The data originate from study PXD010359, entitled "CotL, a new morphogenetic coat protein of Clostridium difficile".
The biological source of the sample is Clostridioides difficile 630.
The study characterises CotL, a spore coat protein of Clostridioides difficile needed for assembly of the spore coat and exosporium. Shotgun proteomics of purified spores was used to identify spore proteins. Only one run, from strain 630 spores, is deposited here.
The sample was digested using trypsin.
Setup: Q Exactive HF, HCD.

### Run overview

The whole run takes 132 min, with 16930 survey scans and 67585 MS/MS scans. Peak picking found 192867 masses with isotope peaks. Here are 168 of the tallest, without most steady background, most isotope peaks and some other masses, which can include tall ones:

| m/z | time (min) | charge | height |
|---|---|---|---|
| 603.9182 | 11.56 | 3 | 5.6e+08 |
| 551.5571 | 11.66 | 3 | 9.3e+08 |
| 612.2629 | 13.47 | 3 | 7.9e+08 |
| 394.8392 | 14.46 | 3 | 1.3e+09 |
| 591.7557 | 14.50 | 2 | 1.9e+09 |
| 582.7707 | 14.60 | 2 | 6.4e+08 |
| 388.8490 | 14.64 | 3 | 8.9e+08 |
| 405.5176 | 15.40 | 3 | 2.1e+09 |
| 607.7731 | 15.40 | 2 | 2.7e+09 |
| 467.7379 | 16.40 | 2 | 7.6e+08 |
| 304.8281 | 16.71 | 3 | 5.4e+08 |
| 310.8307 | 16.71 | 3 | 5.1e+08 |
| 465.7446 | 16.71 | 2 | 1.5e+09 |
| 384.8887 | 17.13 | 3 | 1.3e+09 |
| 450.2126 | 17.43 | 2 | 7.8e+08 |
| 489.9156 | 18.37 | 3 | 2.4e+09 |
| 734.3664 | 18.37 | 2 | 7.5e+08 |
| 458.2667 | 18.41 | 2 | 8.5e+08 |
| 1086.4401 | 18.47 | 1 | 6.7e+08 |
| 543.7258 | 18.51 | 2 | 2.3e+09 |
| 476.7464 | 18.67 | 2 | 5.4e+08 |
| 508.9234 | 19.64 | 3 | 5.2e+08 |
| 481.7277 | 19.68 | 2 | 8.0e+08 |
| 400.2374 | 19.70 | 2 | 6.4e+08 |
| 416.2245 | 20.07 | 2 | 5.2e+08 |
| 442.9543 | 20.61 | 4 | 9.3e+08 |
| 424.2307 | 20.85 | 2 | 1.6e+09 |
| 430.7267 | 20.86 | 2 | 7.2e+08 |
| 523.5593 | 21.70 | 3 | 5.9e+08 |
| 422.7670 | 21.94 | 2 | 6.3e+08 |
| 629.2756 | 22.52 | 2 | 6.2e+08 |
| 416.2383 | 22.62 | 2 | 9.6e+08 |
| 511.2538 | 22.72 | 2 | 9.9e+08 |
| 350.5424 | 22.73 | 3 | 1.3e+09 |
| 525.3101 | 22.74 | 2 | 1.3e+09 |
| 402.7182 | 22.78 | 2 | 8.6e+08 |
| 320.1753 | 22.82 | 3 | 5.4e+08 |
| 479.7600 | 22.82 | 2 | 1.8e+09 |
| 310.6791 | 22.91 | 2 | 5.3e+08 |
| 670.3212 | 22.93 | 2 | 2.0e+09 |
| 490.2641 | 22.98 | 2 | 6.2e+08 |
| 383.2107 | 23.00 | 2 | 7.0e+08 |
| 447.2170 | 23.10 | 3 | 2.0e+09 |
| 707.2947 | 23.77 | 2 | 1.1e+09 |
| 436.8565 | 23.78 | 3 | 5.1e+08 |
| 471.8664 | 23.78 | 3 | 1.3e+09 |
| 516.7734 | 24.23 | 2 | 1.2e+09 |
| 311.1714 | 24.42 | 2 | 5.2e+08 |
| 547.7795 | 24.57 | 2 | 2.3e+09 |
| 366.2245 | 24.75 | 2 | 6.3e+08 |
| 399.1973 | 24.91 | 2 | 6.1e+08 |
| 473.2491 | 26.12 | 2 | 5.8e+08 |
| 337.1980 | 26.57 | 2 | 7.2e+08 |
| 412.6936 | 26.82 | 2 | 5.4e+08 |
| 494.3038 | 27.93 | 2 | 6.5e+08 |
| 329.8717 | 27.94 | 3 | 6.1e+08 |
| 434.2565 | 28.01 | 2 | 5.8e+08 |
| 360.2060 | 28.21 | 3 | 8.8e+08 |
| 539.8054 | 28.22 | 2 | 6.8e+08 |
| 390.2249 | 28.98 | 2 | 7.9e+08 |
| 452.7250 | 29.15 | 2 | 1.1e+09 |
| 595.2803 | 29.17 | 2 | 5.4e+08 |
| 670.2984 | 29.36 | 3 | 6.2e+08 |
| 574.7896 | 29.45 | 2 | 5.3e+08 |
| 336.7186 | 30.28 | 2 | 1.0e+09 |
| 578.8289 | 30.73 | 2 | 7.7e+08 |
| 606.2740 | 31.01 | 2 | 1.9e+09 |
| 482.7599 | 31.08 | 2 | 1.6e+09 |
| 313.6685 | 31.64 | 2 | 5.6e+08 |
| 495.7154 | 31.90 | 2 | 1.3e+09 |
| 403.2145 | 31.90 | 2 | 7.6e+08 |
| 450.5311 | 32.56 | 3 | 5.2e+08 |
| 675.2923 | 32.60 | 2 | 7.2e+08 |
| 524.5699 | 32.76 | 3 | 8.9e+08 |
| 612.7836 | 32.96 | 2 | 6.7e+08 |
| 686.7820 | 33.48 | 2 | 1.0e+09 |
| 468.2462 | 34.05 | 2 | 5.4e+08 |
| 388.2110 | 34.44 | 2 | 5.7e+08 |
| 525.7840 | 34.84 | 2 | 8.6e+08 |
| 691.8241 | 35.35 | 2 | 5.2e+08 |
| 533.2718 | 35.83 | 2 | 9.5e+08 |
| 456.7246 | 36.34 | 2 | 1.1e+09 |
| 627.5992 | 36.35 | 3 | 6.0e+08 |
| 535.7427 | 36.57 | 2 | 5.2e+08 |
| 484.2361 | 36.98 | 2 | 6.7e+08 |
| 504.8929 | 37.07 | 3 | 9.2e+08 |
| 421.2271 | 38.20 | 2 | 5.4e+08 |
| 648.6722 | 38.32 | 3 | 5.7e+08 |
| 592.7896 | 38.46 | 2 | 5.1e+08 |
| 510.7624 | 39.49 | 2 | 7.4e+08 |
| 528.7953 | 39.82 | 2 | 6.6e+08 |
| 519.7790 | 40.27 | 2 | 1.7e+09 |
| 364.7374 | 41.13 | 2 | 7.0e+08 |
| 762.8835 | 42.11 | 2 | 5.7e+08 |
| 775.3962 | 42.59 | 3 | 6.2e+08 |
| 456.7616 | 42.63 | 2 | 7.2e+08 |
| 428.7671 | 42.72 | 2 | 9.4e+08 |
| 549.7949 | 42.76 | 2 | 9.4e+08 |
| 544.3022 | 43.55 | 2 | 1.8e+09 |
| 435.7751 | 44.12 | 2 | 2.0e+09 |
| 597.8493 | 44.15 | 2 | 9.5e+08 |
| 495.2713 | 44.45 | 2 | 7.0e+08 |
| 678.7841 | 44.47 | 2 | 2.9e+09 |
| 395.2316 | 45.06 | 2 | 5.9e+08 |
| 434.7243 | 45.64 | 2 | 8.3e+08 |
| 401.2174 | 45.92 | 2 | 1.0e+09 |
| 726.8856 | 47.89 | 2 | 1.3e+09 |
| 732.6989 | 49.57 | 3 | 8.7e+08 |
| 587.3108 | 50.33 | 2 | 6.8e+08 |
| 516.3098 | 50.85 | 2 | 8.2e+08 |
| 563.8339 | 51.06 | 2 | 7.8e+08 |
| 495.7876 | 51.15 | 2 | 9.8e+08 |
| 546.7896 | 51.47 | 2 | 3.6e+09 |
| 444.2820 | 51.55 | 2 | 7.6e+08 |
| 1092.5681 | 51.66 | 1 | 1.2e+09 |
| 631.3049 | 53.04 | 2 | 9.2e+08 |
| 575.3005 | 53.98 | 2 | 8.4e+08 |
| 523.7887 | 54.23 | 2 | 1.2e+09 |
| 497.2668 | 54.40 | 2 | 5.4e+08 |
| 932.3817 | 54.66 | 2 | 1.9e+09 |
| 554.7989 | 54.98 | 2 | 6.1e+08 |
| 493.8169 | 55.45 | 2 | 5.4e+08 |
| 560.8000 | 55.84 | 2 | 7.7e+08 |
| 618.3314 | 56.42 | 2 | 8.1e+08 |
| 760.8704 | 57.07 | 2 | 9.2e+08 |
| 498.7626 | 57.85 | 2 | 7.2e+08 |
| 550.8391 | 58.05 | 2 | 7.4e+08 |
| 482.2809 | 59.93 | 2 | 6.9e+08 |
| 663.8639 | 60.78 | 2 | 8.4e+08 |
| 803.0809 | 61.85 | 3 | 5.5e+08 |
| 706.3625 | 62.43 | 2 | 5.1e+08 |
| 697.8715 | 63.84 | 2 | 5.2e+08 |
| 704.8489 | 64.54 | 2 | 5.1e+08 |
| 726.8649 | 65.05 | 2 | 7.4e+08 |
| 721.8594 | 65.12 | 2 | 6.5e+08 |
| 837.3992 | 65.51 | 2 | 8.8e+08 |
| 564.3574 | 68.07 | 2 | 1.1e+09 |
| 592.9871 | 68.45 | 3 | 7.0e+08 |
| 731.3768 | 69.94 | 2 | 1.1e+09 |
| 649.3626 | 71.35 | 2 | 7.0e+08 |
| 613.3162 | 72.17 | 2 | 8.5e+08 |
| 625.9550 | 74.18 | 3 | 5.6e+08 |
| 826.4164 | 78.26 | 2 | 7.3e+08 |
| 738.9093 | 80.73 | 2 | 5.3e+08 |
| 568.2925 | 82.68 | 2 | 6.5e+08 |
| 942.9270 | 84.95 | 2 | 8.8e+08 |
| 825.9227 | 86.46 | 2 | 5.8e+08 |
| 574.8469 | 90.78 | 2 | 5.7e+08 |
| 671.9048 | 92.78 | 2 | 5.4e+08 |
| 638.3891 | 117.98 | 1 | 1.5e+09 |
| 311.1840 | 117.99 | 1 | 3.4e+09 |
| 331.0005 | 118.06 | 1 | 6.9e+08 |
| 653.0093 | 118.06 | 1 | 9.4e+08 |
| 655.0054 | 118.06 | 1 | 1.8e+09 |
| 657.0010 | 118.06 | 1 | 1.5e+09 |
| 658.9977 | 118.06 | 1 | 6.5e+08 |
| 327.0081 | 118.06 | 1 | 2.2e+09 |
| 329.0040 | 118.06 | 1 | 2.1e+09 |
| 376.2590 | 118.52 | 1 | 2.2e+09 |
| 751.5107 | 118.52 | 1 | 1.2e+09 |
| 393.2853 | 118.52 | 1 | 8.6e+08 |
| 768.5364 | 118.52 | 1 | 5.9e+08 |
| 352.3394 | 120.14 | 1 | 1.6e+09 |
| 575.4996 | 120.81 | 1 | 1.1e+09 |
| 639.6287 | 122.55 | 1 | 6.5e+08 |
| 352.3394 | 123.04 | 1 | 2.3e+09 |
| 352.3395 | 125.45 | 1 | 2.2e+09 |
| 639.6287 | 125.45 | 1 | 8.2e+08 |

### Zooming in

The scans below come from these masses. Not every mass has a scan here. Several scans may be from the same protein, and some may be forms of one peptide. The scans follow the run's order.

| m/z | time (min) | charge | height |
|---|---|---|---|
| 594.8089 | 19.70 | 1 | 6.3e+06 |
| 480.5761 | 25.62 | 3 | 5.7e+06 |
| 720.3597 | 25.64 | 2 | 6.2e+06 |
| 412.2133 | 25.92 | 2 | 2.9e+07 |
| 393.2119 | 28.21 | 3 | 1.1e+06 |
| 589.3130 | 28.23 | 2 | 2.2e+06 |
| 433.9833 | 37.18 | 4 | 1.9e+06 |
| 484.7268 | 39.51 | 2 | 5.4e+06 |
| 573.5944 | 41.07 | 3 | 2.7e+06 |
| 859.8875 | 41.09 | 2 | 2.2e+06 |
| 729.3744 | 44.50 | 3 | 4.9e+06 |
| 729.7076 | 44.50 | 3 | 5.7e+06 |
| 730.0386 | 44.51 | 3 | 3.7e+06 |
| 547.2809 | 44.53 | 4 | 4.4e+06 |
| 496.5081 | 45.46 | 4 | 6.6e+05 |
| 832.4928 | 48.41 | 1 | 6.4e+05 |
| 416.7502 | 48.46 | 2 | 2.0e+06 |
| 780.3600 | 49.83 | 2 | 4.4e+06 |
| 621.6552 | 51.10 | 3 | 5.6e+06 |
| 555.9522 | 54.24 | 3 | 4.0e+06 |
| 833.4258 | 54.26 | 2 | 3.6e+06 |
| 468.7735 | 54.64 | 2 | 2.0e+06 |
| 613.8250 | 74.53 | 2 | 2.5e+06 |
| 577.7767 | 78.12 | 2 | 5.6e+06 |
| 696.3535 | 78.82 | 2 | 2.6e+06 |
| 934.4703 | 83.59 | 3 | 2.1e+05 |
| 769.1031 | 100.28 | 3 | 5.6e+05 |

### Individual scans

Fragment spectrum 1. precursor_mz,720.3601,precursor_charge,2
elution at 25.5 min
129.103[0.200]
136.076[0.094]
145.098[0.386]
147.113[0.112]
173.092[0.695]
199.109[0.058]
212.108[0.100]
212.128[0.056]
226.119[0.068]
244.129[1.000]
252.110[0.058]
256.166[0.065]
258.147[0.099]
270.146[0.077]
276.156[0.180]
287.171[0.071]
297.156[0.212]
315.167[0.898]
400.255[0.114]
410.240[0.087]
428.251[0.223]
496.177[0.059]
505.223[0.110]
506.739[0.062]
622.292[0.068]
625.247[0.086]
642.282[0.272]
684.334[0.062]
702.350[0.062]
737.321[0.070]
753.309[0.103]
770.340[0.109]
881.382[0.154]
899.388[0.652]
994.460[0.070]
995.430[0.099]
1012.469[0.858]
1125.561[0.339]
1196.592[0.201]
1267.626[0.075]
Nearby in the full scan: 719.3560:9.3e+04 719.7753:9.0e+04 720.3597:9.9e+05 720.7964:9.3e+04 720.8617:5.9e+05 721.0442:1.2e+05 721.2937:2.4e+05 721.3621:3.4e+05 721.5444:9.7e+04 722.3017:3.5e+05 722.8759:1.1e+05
Assignment: TAAAIIEQHNDEK
P(correct): 0.99
From: Proline--tRNA ligase 1 (proS1, Q18CD2)
Identified fragments: 147.113 -> y1, 276.156 -> y2, 505.223 -> y4, 642.282 -> y5, 770.340 -> y6, 899.388 -> y7, 1012.469 -> y8, 506.739 -> y8 2+, 1125.561 -> y9, 1196.592 -> y10, 1267.626 -> y11, 173.092 -> b2, 244.129 -> b3, 315.167 -> b4, 428.251 -> b5, 129.103 -> y1-H2O, 258.147 -> y2-H2O, 753.309 -> y6-NH3, 881.382 -> y7-H2O, 994.460 -> y8-H2O, 226.119 -> b3-H2O, 297.156 -> b4-H2O, 410.240 -> b5-H2O, 145.098 -> a2, 287.171 -> a4, 400.255 -> a5, 252.110 -> internal-HN, 256.166 -> internal-AAI, 496.177 -> internal-HNDE

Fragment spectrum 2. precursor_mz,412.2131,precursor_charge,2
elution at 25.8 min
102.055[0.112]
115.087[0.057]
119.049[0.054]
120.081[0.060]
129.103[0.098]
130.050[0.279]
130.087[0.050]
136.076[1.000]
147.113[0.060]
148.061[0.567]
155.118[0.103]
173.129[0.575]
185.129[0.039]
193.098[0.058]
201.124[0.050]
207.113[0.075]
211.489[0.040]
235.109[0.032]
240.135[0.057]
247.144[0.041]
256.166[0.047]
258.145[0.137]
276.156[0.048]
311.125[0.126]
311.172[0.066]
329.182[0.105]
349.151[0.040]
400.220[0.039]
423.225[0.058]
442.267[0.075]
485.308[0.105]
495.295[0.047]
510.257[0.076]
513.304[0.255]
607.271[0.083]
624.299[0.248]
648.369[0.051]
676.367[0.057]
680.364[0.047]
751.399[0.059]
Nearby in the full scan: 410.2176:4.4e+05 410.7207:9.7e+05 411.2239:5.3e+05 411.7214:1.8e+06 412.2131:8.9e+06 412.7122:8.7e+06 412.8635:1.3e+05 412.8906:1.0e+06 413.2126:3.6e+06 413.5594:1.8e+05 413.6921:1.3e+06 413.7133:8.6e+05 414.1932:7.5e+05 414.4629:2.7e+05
Assignment: EALAEYK
P(correct): 0.25
Could also be: FVSDVEK - 0.05
From: ADP-ribosyltransferase subunit CdtA (pHSJD-312_00059, A0A386JBY6), if the peptide is right
Identified fragments (best match): 147.113 -> y1, 510.257 -> y4, 129.103 -> y1-H2O, 130.087 -> y1-NH3, 676.367 -> y6-H2O, 102.055 -> a1, 256.166 -> internal-ALA, 136.076 -> immonium Y

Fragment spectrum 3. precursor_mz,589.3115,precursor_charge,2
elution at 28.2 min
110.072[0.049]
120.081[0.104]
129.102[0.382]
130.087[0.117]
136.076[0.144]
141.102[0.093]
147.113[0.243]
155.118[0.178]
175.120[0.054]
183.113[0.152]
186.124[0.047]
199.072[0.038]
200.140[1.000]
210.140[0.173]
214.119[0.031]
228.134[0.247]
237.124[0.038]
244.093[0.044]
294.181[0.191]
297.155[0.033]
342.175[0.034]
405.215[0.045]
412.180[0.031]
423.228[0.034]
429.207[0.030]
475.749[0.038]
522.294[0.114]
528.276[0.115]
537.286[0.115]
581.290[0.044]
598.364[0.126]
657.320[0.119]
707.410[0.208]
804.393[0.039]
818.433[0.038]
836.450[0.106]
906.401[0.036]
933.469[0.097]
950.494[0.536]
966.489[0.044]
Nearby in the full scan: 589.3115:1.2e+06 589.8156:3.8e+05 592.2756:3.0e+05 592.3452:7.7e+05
Assignment: NINEGKVEFK
P(correct): 0.99
From: Proline--tRNA ligase 1 (proS1, Q18CD2)
Identified fragments: 147.113 -> y1, 294.181 -> y2, 423.228 -> y3, 522.294 -> y4, 707.410 -> y6, 836.450 -> y7, 950.494 -> y8, 475.749 -> y8 2+, 228.134 -> b2, 342.175 -> b3, 129.102 -> y1-H2O, 130.087 -> y1-NH3, 405.215 -> y3-H2O, 818.433 -> y7-H2O, 933.469 -> y8-NH3, 200.140 -> a2, 186.124 -> internal-GK, 244.093 -> internal-NE, 429.207 -> internal-NEGK, 120.081 -> immonium F

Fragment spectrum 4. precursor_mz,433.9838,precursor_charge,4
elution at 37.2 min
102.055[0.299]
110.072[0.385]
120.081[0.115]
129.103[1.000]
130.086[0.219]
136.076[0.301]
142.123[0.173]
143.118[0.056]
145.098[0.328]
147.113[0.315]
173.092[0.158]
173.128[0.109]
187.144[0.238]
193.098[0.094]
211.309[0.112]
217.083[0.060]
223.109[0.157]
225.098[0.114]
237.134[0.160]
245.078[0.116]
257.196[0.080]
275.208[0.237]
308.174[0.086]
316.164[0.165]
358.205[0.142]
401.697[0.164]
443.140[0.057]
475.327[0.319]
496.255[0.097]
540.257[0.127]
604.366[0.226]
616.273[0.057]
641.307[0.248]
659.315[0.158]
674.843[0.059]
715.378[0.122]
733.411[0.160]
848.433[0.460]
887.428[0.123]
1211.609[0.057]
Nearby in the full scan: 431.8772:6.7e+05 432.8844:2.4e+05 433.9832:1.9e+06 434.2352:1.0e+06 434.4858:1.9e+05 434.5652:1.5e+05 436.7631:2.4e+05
Assignment: ITAVHSYIDEESIKK
P(correct): 0.99
From: Kinase (CD630_19670, Q187S6)
Identified fragments: 147.113 -> y1, 275.208 -> y2, 475.327 -> y4, 604.366 -> y5, 733.411 -> y6, 848.433 -> y7, 1211.609 -> y10, 674.843 -> y11 2+, 129.103 -> y1-H2O, 130.086 -> y1-NH3, 257.196 -> y2-H2O, 358.205 -> y6-H2O 2+, 715.378 -> y12-H2O 2+, 187.144 -> a2, 145.098 -> internal-TA-CO, 173.092 -> internal-TA, 217.083 -> internal-ES, 225.098 -> internal-HS, 237.134 -> internal-VH, 245.078 -> internal-DE, 308.174 -> internal-AVH, 102.055 -> immonium E, 110.072 -> immonium H, 136.076 -> immonium Y

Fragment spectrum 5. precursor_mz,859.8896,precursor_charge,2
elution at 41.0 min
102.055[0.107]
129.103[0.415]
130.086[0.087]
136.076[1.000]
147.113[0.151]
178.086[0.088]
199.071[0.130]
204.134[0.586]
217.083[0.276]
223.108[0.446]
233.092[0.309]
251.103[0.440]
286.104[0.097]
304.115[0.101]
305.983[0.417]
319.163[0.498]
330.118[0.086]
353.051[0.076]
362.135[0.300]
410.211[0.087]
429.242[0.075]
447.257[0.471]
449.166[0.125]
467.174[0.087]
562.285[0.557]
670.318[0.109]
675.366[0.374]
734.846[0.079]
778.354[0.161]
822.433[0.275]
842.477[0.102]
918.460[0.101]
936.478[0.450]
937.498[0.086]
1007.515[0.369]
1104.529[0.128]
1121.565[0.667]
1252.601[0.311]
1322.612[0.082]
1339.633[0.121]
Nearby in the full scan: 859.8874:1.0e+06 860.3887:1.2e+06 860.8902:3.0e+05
Assignment: YSESMNANFIDKDGK
P(correct): 0.99
From: Proline--tRNA ligase 1 (proS1, Q18CD2)
Identified fragments: 147.113 -> y1, 204.134 -> y2, 319.163 -> y3, 447.257 -> y4, 562.285 -> y5, 675.366 -> y6, 822.433 -> y7, 936.478 -> y8, 1007.515 -> y9, 1121.565 -> y10, 1252.601 -> y11, 1339.633 -> y12, 670.318 -> y12 2+, 734.846 -> y13 2+, 778.354 -> y14 2+, 251.103 -> b2, 467.174 -> b4, 129.103 -> y1-H2O, 130.086 -> y1-NH3, 429.242 -> y4-H2O, 918.460 -> y8-H2O, 1104.529 -> y10-NH3, 1322.612 -> y12-NH3, 233.092 -> b2-H2O, 362.135 -> b3-H2O, 449.166 -> b4-H2O, 223.108 -> a2, 199.071 -> internal-SE-H2O, 217.083 -> internal-SE, 286.104 -> internal-SES-H2O, 304.115 -> internal-SES, 102.055 -> immonium E, 136.076 -> immonium Y

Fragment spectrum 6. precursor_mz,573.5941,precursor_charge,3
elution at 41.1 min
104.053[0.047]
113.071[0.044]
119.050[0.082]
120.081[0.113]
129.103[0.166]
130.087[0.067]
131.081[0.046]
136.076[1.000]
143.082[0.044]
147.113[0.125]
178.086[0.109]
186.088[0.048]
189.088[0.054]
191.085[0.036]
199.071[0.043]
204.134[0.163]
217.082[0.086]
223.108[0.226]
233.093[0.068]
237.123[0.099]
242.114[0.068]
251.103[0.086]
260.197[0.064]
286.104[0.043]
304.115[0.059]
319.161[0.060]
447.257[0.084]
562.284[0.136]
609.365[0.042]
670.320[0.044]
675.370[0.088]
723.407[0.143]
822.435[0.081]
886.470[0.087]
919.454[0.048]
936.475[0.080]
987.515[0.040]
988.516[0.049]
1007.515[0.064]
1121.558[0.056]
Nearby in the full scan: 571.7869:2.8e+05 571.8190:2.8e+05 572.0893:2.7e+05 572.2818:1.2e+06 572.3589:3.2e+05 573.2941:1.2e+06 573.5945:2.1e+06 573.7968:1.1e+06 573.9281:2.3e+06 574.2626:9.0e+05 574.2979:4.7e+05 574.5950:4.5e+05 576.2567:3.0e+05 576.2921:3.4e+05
Same neutral mass as scan 5, at another charge and at about the same time. Shared peaks include that scan's y4, y5, y6, y7, y8, y9, y10 and y12 2+.
Assignment: YSESMNANFIDKDGK
P(correct): 0.99
From: Proline--tRNA ligase 1 (proS1, Q18CD2)
Identified fragments: 147.113 -> y1, 204.134 -> y2, 319.161 -> y3, 447.257 -> y4, 562.284 -> y5, 675.370 -> y6, 822.435 -> y7, 936.475 -> y8, 1007.515 -> y9, 1121.558 -> y10, 670.320 -> y12 2+, 251.103 -> b2, 129.103 -> y1-H2O, 130.087 -> y1-NH3, 919.454 -> y8-NH3, 233.093 -> b2-H2O, 223.108 -> a2, 186.088 -> internal-NA, 189.088 -> internal-SE-CO, 199.071 -> internal-SE-H2O, 217.082 -> internal-SE, 286.104 -> internal-SES-H2O, 304.115 -> internal-SES, 104.053 -> immonium M, 120.081 -> immonium F, 136.076 -> immonium Y

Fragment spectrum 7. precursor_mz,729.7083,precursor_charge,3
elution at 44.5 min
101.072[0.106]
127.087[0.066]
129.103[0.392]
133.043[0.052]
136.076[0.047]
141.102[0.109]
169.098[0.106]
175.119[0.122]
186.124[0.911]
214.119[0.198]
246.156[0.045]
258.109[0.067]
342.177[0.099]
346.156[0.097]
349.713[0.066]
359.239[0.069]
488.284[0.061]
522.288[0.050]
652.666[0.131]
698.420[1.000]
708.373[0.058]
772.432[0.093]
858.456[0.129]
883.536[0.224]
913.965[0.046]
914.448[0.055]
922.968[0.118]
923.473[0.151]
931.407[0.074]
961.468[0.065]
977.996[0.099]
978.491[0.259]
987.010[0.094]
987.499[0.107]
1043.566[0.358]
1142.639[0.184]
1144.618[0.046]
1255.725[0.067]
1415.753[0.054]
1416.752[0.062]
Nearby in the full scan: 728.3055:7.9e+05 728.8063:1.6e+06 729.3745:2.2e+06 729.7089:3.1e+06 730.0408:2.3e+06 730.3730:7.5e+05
Assignment: NVQEGDKC[Carbamidomethyl]IVC[Carbamidomethyl]GKPLEIAR isolated at M+1
P(correct): 0.99
From: Proline--tRNA ligase 1 (proS1, Q18CD2)
Identified fragments: 175.119 -> y1, 246.156 -> y2, 359.239 -> y3, 488.284 -> y4, 698.420 -> y6, 349.713 -> y6 2+, 883.536 -> y8, 1043.566 -> y9, 522.288 -> y9 2+, 1142.639 -> y10, 1255.725 -> y11, 1415.753 -> y12, 708.373 -> y12 2+, 772.432 -> y13 2+, 858.456 -> y15 2+, 922.968 -> y16 2+, 987.010 -> y17 2+, 214.119 -> b2, 342.177 -> b3, 931.407 -> b8, 914.448 -> b16 2+, 913.965 -> y16-H2O 2+, 977.996 -> y17-H2O 2+, 978.491 -> y17-NH3 2+, 186.124 -> a2, 258.109 -> internal-QE, 346.156 -> internal-C[Carbamidomethyl]GK, 101.072 -> immonium Q, 133.043 -> immonium C(cam), 923.473 -> y16 2+ isotope, 1416.752 -> y12 isotope

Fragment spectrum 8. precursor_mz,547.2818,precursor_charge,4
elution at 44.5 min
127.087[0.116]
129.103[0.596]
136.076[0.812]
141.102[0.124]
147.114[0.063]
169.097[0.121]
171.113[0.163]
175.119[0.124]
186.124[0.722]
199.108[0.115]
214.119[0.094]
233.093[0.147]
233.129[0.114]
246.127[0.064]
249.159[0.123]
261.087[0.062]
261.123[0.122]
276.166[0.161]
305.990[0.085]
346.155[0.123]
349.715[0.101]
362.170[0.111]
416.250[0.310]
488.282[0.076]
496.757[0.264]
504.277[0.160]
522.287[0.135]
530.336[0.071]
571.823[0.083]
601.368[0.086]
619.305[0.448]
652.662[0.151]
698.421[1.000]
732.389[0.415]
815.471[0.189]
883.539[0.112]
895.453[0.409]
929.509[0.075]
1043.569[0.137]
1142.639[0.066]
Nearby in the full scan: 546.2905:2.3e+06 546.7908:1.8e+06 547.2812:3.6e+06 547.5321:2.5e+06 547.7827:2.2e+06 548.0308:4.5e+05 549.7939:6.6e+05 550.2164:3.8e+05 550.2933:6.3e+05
Assignment: NVQEGDKC[Carbamidomethyl]IVC[Carbamidomethyl]GKPLEIAR
P(correct): 0.90
From: Proline--tRNA ligase 1 (proS1, Q18CD2)
Identified fragments: 175.119 -> y1, 488.282 -> y4, 601.368 -> y5, 698.421 -> y6, 349.715 -> y6 2+, 883.539 -> y8, 1043.569 -> y9, 522.287 -> y9 2+, 1142.639 -> y10, 571.823 -> y10 2+, 214.119 -> b2, 186.124 -> a2, 346.155 -> internal-C[Carbamidomethyl]GK

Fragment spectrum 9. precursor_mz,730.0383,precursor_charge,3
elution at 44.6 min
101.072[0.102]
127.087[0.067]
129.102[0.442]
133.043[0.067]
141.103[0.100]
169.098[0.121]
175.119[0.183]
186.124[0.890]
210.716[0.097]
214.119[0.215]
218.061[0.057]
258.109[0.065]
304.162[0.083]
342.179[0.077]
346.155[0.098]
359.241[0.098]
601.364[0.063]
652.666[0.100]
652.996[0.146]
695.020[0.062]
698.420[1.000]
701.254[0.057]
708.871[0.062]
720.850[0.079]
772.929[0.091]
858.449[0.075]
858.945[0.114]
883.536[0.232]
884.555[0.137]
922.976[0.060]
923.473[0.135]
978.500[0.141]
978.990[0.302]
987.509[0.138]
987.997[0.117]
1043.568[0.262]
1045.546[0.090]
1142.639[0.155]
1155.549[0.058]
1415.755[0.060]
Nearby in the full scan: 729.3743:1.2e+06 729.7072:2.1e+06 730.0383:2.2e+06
Assignment: NVQEGDKC[Carbamidomethyl]IVC[Carbamidomethyl]GKPLEIAR isolated at M+2
P(correct): 0.90
Could also be: NVQ[Deamidated]EGDKC[Carbamidomethyl]IVC[Carbamidomethyl]GKPLEIAR isolated at M+1 - 0.05
From: Proline--tRNA ligase 1 (proS1, Q18CD2)
Identified fragments (best match): 175.119 -> y1, 359.241 -> y3, 601.364 -> y5, 698.420 -> y6, 883.536 -> y8, 1043.568 -> y9, 1142.639 -> y10, 1415.755 -> y12, 858.449 -> y15 2+, 922.976 -> y16 2+, 214.119 -> b2, 342.179 -> b3, 978.500 -> y17-NH3 2+, 186.124 -> a2, 218.061 -> internal-C[Carbamidomethyl]G, 258.109 -> internal-QE, 346.155 -> internal-C[Carbamidomethyl]GK, 101.072 -> immonium Q, 133.043 -> immonium C(cam), 858.945 -> y15 2+ isotope, 923.473 -> y16 2+ isotope

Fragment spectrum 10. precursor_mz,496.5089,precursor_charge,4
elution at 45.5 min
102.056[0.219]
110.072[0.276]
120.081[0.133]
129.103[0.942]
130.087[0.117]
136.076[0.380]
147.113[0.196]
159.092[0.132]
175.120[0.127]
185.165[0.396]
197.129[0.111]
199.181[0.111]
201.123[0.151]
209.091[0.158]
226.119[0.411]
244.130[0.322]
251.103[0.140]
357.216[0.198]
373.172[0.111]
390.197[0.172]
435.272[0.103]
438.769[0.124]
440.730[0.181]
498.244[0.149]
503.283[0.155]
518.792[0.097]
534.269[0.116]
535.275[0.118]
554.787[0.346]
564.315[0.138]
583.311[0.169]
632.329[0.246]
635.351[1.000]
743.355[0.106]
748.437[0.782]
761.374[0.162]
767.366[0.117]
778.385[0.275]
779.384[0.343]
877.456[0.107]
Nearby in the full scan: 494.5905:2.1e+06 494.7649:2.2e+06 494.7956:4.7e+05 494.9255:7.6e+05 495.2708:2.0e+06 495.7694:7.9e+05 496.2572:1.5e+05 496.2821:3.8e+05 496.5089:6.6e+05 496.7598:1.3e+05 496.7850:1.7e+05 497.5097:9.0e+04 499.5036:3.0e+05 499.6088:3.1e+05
Assignment: HKEDKEIIDIEEINEK isolated at M+1
P(correct): 0.99
From: Proline--tRNA ligase 1 (proS1, Q18CD2)
Identified fragments: 147.113 -> y1, 390.197 -> y3, 503.283 -> y4, 632.329 -> y5, 761.374 -> y6, 767.366 -> b6, 440.730 -> b7 2+, 554.787 -> b9 2+, 129.103 -> y1-H2O, 130.087 -> y1-NH3, 373.172 -> y3-NH3, 743.355 -> y6-H2O, 102.056 -> immonium E, 110.072 -> immonium H

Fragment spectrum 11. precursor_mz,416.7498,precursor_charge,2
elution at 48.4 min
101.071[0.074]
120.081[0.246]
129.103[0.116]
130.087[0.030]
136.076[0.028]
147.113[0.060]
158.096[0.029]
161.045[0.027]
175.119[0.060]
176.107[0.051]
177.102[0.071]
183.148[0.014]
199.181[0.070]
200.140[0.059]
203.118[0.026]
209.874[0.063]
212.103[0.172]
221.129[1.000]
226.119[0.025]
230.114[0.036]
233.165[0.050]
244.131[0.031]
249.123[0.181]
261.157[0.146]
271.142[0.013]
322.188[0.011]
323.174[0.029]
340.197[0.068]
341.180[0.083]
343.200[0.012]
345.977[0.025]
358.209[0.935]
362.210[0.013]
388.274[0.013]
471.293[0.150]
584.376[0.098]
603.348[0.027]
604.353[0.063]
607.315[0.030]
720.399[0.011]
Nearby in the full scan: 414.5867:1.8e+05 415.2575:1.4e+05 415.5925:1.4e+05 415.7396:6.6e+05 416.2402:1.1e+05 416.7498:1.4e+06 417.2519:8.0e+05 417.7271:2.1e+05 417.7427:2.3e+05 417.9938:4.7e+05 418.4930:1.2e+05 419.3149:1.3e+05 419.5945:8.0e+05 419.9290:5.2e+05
Assignment: TFIIPNK
P(correct): 0.99
From: Kinase (CD630_19670, Q187S6)
Identified fragments: 147.113 -> y1, 261.157 -> y2, 358.209 -> y3, 471.293 -> y4, 584.376 -> y5, 249.123 -> b2, 362.210 -> b3, 129.103 -> y1-H2O, 130.087 -> y1-NH3, 244.131 -> y2-NH3, 340.197 -> y3-H2O, 341.180 -> y3-NH3, 221.129 -> a2, 212.103 -> internal-PN, 120.081 -> immonium F

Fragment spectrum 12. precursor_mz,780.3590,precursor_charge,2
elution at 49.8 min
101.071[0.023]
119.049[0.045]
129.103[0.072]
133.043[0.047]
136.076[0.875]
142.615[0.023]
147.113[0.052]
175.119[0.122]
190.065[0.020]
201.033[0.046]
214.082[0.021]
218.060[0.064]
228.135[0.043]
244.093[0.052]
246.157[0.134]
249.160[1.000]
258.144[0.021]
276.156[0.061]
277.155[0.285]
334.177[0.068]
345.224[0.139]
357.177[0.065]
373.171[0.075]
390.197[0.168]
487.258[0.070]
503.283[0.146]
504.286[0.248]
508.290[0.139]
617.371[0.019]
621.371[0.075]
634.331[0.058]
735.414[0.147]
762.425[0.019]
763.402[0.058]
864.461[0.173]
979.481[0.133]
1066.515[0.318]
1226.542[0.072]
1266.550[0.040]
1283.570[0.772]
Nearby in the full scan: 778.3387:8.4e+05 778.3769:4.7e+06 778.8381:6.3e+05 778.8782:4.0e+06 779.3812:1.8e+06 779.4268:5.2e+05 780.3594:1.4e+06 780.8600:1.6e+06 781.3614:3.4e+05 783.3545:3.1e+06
Assignment: YIGC[Carbamidomethyl]SDENLYVAR
P(correct): 0.99
From: Kinase (CD630_19670, Q187S6)
Identified fragments: 175.119 -> y1, 246.157 -> y2, 345.224 -> y3, 508.290 -> y4, 621.371 -> y5, 735.414 -> y6, 864.461 -> y7, 979.481 -> y8, 1066.515 -> y9, 1226.542 -> y10, 1283.570 -> y11, 277.155 -> b2, 334.177 -> b3, 1266.550 -> y11-NH3, 249.160 -> a2, 190.065 -> internal-GC[Carbamidomethyl]-CO, 218.060 -> internal-GC[Carbamidomethyl], 228.135 -> internal-NL, 244.093 -> internal-EN, 357.177 -> internal-ENL, 133.043 -> immonium C(cam), 136.076 -> immonium Y

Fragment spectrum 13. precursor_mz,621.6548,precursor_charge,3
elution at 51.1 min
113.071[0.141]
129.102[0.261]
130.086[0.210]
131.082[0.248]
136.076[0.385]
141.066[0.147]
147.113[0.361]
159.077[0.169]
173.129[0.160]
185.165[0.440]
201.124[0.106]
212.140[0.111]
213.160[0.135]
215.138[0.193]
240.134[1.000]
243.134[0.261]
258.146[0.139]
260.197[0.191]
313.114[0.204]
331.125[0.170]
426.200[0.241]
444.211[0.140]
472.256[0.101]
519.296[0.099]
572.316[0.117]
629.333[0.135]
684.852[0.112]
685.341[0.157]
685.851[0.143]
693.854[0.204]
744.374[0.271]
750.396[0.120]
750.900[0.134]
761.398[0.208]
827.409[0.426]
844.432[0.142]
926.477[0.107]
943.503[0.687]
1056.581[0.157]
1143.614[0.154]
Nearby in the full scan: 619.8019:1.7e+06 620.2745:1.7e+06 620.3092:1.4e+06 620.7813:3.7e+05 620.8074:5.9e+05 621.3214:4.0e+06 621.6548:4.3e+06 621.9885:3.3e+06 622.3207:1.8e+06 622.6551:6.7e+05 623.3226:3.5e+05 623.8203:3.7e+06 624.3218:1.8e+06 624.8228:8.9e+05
Assignment: none found

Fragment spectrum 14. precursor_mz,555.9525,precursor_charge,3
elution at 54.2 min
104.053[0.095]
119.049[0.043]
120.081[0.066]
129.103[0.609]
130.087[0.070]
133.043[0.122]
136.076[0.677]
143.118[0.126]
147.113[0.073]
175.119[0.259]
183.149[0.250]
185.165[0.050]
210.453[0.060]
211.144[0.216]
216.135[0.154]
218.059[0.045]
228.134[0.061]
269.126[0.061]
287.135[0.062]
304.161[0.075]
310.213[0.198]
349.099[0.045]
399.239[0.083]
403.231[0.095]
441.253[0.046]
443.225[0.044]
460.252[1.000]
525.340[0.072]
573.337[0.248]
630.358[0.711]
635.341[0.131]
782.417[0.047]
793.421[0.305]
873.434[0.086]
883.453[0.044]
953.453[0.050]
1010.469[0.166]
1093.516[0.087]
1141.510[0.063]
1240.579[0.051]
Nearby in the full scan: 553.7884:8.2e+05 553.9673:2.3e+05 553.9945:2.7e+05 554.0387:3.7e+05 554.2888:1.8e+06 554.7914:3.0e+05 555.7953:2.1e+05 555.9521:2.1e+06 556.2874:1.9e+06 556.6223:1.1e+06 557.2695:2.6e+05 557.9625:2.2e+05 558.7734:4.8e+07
Assignment: SKPIVMGC[Carbamidomethyl]YGIGVER
P(correct): 0.98
From: Proline--tRNA ligase 1 (proS1, Q18CD2)
Identified fragments: 175.119 -> y1, 304.161 -> y2, 403.231 -> y3, 460.252 -> y4, 573.337 -> y5, 630.358 -> y6, 793.421 -> y7, 953.453 -> y8, 1010.469 -> y9, 1141.510 -> y10, 1240.579 -> y11, 216.135 -> b2, 525.340 -> b5, 873.434 -> b8, 1093.516 -> b10, 287.135 -> y2-NH3, 443.225 -> y4-NH3, 183.149 -> internal-PI-CO, 211.144 -> internal-PI, 218.059 -> internal-GC[Carbamidomethyl], 228.134 -> internal-GIG, 310.213 -> internal-PIV, 349.099 -> internal-MGC[Carbamidomethyl], 441.253 -> internal-PIVM, 104.053 -> immonium M, 133.043 -> immonium C(cam), 136.076 -> immonium Y

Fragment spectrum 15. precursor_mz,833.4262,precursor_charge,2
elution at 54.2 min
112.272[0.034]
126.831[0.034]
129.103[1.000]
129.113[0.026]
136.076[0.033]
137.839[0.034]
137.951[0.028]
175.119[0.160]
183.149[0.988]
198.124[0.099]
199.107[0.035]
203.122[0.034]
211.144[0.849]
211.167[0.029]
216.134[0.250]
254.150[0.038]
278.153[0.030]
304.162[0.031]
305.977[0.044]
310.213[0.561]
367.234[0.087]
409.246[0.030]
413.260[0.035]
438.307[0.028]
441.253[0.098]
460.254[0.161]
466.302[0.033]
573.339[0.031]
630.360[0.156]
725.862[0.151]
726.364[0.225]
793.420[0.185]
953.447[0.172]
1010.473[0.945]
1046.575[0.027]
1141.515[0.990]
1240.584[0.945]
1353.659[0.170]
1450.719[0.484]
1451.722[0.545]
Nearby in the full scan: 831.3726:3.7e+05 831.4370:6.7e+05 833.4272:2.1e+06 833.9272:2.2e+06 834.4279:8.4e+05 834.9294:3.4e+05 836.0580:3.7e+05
Same neutral mass as scan 14, in a different charge state and at about the same time. Shared peaks include that scan's y4, y5, y6, y7, y8, y9, y10 and y11.
Assignment: SKPIVMGC[Carbamidomethyl]YGIGVER
P(correct): 0.99
From: Proline--tRNA ligase 1 (proS1, Q18CD2)
Identified fragments: 175.119 -> y1, 304.162 -> y2, 460.254 -> y4, 573.339 -> y5, 630.360 -> y6, 793.420 -> y7, 953.447 -> y8, 1010.473 -> y9, 1141.515 -> y10, 1240.584 -> y11, 1353.659 -> y12, 1450.719 -> y13, 725.862 -> y13 2+, 216.134 -> b2, 198.124 -> b2-H2O, 199.107 -> b2-NH3, 409.246 -> b4-NH3, 183.149 -> internal-PI-CO, 211.144 -> internal-PI, 310.213 -> internal-PIV, 438.307 -> internal-KPIV, 441.253 -> internal-PIVM, 129.113 -> immonium R, 136.076 -> immonium Y, 726.364 -> y13 2+ isotope, 1451.722 -> y13 isotope

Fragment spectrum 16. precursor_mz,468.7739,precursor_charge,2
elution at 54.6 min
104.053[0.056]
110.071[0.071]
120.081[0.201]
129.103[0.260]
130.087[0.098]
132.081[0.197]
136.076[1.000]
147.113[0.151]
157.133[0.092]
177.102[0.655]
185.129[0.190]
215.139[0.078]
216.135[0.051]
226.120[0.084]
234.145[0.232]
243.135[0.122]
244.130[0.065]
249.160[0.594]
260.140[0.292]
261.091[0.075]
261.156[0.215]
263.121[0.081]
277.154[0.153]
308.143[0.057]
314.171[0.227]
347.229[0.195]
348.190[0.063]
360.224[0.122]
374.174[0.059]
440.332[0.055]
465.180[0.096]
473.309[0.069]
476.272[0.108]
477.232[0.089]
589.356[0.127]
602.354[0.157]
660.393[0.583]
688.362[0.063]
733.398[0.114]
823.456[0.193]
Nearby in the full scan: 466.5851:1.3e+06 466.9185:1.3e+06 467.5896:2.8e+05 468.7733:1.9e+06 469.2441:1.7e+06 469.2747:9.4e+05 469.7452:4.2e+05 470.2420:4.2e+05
Assignment: LYALEISK
P(correct): 0.99
From: Kinase (CD630_19670, Q187S6)
Identified fragments: 147.113 -> y1, 234.145 -> y2, 347.229 -> y3, 476.272 -> y4, 589.356 -> y5, 660.393 -> y6, 823.456 -> y7, 277.154 -> b2, 348.190 -> b3, 129.103 -> y1-H2O, 130.087 -> y1-NH3, 216.135 -> y2-H2O, 249.160 -> a2, 157.133 -> internal-AL-CO, 185.129 -> internal-AL, 215.139 -> internal-LE-CO, 243.135 -> internal-LE, 314.171 -> internal-ALE, 477.232 -> internal-YALE, 136.076 -> immonium Y

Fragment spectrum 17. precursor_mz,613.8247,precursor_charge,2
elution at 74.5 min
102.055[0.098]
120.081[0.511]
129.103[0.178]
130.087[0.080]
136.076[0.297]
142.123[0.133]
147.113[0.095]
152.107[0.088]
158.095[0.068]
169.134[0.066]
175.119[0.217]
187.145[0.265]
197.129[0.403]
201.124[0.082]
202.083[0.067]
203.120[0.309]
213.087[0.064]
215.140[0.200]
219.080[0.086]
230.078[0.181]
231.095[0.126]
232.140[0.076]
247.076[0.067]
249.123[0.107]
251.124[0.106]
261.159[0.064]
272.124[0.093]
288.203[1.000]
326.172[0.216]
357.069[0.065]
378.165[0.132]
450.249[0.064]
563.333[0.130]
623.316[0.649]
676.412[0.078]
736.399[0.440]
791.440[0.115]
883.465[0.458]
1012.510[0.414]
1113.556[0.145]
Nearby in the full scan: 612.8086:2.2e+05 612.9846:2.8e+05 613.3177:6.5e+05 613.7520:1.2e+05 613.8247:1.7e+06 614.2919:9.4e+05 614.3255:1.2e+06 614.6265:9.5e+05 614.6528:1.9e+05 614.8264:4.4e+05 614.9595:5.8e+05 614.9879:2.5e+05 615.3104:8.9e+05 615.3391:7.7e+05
Assignment: LTEFLGYDIR
P(correct): 0.99
From: Kinase (CD630_19670, Q187S6)
Identified fragments: 175.119 -> y1, 288.203 -> y2, 623.316 -> y5, 736.399 -> y6, 883.465 -> y7, 1012.510 -> y8, 1113.556 -> y9, 215.140 -> b2, 158.095 -> y1-NH3, 197.129 -> b2-H2O, 326.172 -> b3-H2O, 187.145 -> a2, 261.159 -> internal-FL, 378.165 -> internal-TEF, 102.055 -> immonium E, 120.081 -> immonium F, 136.076 -> immonium Y

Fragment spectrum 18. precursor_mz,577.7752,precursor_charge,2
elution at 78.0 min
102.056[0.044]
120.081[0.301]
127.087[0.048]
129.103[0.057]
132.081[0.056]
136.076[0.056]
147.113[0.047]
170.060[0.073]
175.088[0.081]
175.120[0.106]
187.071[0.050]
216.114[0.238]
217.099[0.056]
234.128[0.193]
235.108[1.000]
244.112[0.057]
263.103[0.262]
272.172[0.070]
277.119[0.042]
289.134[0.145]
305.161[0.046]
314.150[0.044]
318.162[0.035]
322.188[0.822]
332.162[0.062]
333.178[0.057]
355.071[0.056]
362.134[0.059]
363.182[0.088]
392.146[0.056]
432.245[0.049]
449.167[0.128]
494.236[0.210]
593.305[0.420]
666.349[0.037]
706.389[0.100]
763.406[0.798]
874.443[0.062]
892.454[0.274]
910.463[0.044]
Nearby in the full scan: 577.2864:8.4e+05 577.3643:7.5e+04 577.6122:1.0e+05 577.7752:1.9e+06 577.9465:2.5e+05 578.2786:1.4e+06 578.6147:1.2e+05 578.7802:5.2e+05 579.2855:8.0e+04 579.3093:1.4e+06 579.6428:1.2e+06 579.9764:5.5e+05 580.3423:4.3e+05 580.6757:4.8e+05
Assignment: DFEGIVGDFR
P(correct): 0.99
From: Proline--tRNA ligase 1 (proS1, Q18CD2)
Identified fragments: 175.120 -> y1, 322.188 -> y2, 494.236 -> y4, 593.305 -> y5, 706.389 -> y6, 763.406 -> y7, 892.454 -> y8, 263.103 -> b2, 392.146 -> b3, 449.167 -> b4, 305.161 -> y2-NH3, 874.443 -> y8-H2O, 235.108 -> a2, 187.071 -> internal-EG, 277.119 -> internal-FE, 102.056 -> immonium E, 120.081 -> immonium F

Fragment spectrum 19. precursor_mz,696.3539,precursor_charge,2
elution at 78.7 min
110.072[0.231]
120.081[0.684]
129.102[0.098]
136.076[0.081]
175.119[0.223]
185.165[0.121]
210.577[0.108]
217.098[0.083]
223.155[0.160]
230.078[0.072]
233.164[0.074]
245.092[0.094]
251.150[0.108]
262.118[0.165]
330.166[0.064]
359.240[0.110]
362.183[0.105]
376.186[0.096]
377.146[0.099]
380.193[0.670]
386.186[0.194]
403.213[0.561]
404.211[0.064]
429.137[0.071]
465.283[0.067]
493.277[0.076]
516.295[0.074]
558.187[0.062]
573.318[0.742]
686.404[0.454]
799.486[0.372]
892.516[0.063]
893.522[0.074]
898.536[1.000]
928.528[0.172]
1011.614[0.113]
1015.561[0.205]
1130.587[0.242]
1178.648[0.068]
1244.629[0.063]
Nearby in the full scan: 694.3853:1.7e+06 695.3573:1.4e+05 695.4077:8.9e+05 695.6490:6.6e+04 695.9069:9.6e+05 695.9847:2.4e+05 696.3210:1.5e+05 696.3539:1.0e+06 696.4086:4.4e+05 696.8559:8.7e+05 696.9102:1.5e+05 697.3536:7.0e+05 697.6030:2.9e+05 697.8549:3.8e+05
Assignment: FNDSELIGIPMR
P(correct): 0.99
From: Proline--tRNA ligase 1 (proS1, Q18CD2)
Identified fragments: 175.119 -> y1, 403.213 -> y3, 516.295 -> y4, 573.318 -> y5, 686.404 -> y6, 799.486 -> y7, 928.528 -> y8, 1015.561 -> y9, 1130.587 -> y10, 1244.629 -> y11, 262.118 -> b2, 377.146 -> b3, 386.186 -> y3-NH3, 245.092 -> b2-NH3, 230.078 -> internal-ND, 330.166 -> internal-SEL, 120.081 -> immonium F

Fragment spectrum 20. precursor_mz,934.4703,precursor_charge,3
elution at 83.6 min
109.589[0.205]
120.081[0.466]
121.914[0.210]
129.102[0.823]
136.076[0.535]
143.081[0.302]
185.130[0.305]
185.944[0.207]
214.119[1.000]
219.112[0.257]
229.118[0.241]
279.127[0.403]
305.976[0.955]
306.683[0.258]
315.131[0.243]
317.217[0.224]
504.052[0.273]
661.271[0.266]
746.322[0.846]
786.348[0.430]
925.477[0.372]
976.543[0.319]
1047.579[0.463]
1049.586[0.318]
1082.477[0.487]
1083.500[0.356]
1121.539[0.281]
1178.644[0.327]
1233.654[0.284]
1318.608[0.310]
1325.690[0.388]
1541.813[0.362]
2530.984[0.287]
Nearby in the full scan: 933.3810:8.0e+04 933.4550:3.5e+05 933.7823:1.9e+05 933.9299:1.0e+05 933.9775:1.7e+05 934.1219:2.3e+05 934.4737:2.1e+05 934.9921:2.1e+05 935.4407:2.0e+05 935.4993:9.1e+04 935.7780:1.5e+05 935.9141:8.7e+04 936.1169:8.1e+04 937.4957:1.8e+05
Assignment: unassigned

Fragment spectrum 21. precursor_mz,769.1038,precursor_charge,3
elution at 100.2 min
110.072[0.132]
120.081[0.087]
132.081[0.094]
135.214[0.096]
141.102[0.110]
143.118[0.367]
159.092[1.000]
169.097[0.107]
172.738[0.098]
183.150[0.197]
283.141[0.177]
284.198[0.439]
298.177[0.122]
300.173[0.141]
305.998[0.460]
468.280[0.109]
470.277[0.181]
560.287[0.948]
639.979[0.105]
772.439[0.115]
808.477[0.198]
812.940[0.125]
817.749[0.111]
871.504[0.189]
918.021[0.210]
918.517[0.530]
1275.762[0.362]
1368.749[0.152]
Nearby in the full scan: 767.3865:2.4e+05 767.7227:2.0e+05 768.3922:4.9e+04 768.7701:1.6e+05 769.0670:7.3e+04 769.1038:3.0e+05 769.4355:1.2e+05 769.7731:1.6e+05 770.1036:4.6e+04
Assignment: GIIWPLSVAPYHVVIVPANMK isolated at M+1
P(correct): 0.90
From: Proline--tRNA ligase 1 (proS1, Q18CD2)
Identified fragments: 560.287 -> y5, 772.439 -> y7, 871.504 -> y8, 812.940 -> y15 2+, 918.021 -> y17 2+, 284.198 -> b3, 470.277 -> b4, 143.118 -> a2, 141.102 -> internal-AP-CO, 169.097 -> internal-AP, 283.141 -> internal-PAN, 298.177 -> internal-PLS, 300.173 -> internal-IW, 468.280 -> internal-PLSVA, 110.072 -> immonium H, 159.092 -> immonium W, 918.517 -> y17 2+ isotope

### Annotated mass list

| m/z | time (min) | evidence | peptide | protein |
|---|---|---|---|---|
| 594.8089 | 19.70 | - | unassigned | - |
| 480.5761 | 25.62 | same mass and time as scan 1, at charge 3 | TAAAIIEQHNDEK | proS1 |
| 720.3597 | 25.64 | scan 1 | TAAAIIEQHNDEK | proS1 |
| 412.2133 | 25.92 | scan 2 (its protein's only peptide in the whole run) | EALAEYK (only a guess) | ADP-ribosyltransferase subunit CdtA (A0A386JBY6), if the peptide is right (rests on one peptide) |
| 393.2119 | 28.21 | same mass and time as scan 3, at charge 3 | NINEGKVEFK | proS1 |
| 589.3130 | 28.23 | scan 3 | NINEGKVEFK | proS1 |
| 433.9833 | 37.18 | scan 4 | ITAVHSYIDEESIKK | Kinase (Q187S6) |
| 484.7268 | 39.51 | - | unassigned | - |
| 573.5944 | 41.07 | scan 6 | YSESMNANFIDKDGK | proS1 |
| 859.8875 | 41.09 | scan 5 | YSESMNANFIDKDGK | proS1 |
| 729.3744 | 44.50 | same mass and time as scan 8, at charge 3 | NVQEGDKC[Carbamidomethyl]IVC[Carbamidomethyl]GKPLEIAR | proS1 |
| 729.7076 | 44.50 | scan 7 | NVQEGDKC[Carbamidomethyl]IVC[Carbamidomethyl]GKPLEIAR isolated at M+1 | proS1 |
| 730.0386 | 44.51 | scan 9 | NVQEGDKC[Carbamidomethyl]IVC[Carbamidomethyl]GKPLEIAR isolated at M+2 | proS1 |
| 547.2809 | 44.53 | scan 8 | NVQEGDKC[Carbamidomethyl]IVC[Carbamidomethyl]GKPLEIAR | proS1 |
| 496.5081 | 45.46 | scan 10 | HKEDKEIIDIEEINEK isolated at M+1 | proS1 |
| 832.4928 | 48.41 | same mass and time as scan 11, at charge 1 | TFIIPNK | Kinase (Q187S6) |
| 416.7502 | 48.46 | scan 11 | TFIIPNK | Kinase (Q187S6) |
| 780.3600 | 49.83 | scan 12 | YIGC[Carbamidomethyl]SDENLYVAR | Kinase (Q187S6) |
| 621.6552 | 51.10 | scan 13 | unassigned | - |
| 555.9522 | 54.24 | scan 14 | SKPIVMGC[Carbamidomethyl]YGIGVER | proS1 |
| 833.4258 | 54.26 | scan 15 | SKPIVMGC[Carbamidomethyl]YGIGVER | proS1 |
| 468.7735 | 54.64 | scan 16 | LYALEISK | Kinase (Q187S6) |
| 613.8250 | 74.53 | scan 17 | LTEFLGYDIR | Kinase (Q187S6) |
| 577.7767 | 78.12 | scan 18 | DFEGIVGDFR | proS1 |
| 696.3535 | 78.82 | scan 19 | FNDSELIGIPMR | proS1 |
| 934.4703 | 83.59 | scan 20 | unassigned | - |
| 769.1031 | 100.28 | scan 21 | GIIWPLSVAPYHVVIVPANMK isolated at M+1 | proS1 |

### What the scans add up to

- Scans 1, 3, 5, 6, 7, 8, 9, 10, 14, 15, 18, 19 and 21: 9 peptides of Proline--tRNA ligase 1 (proS1, Q18CD2). These scans cover residues 374-402, 416-479, 514-525, 531-540 and 543-558 of its 571 residues.
- Scans 4, 11, 12, 16 and 17: 5 peptides of Kinase (CD630_19670, Q187S6). These scans cover residues 29-36, 109-115, 158-172, 225-234 and 269-281 of its 291 residues.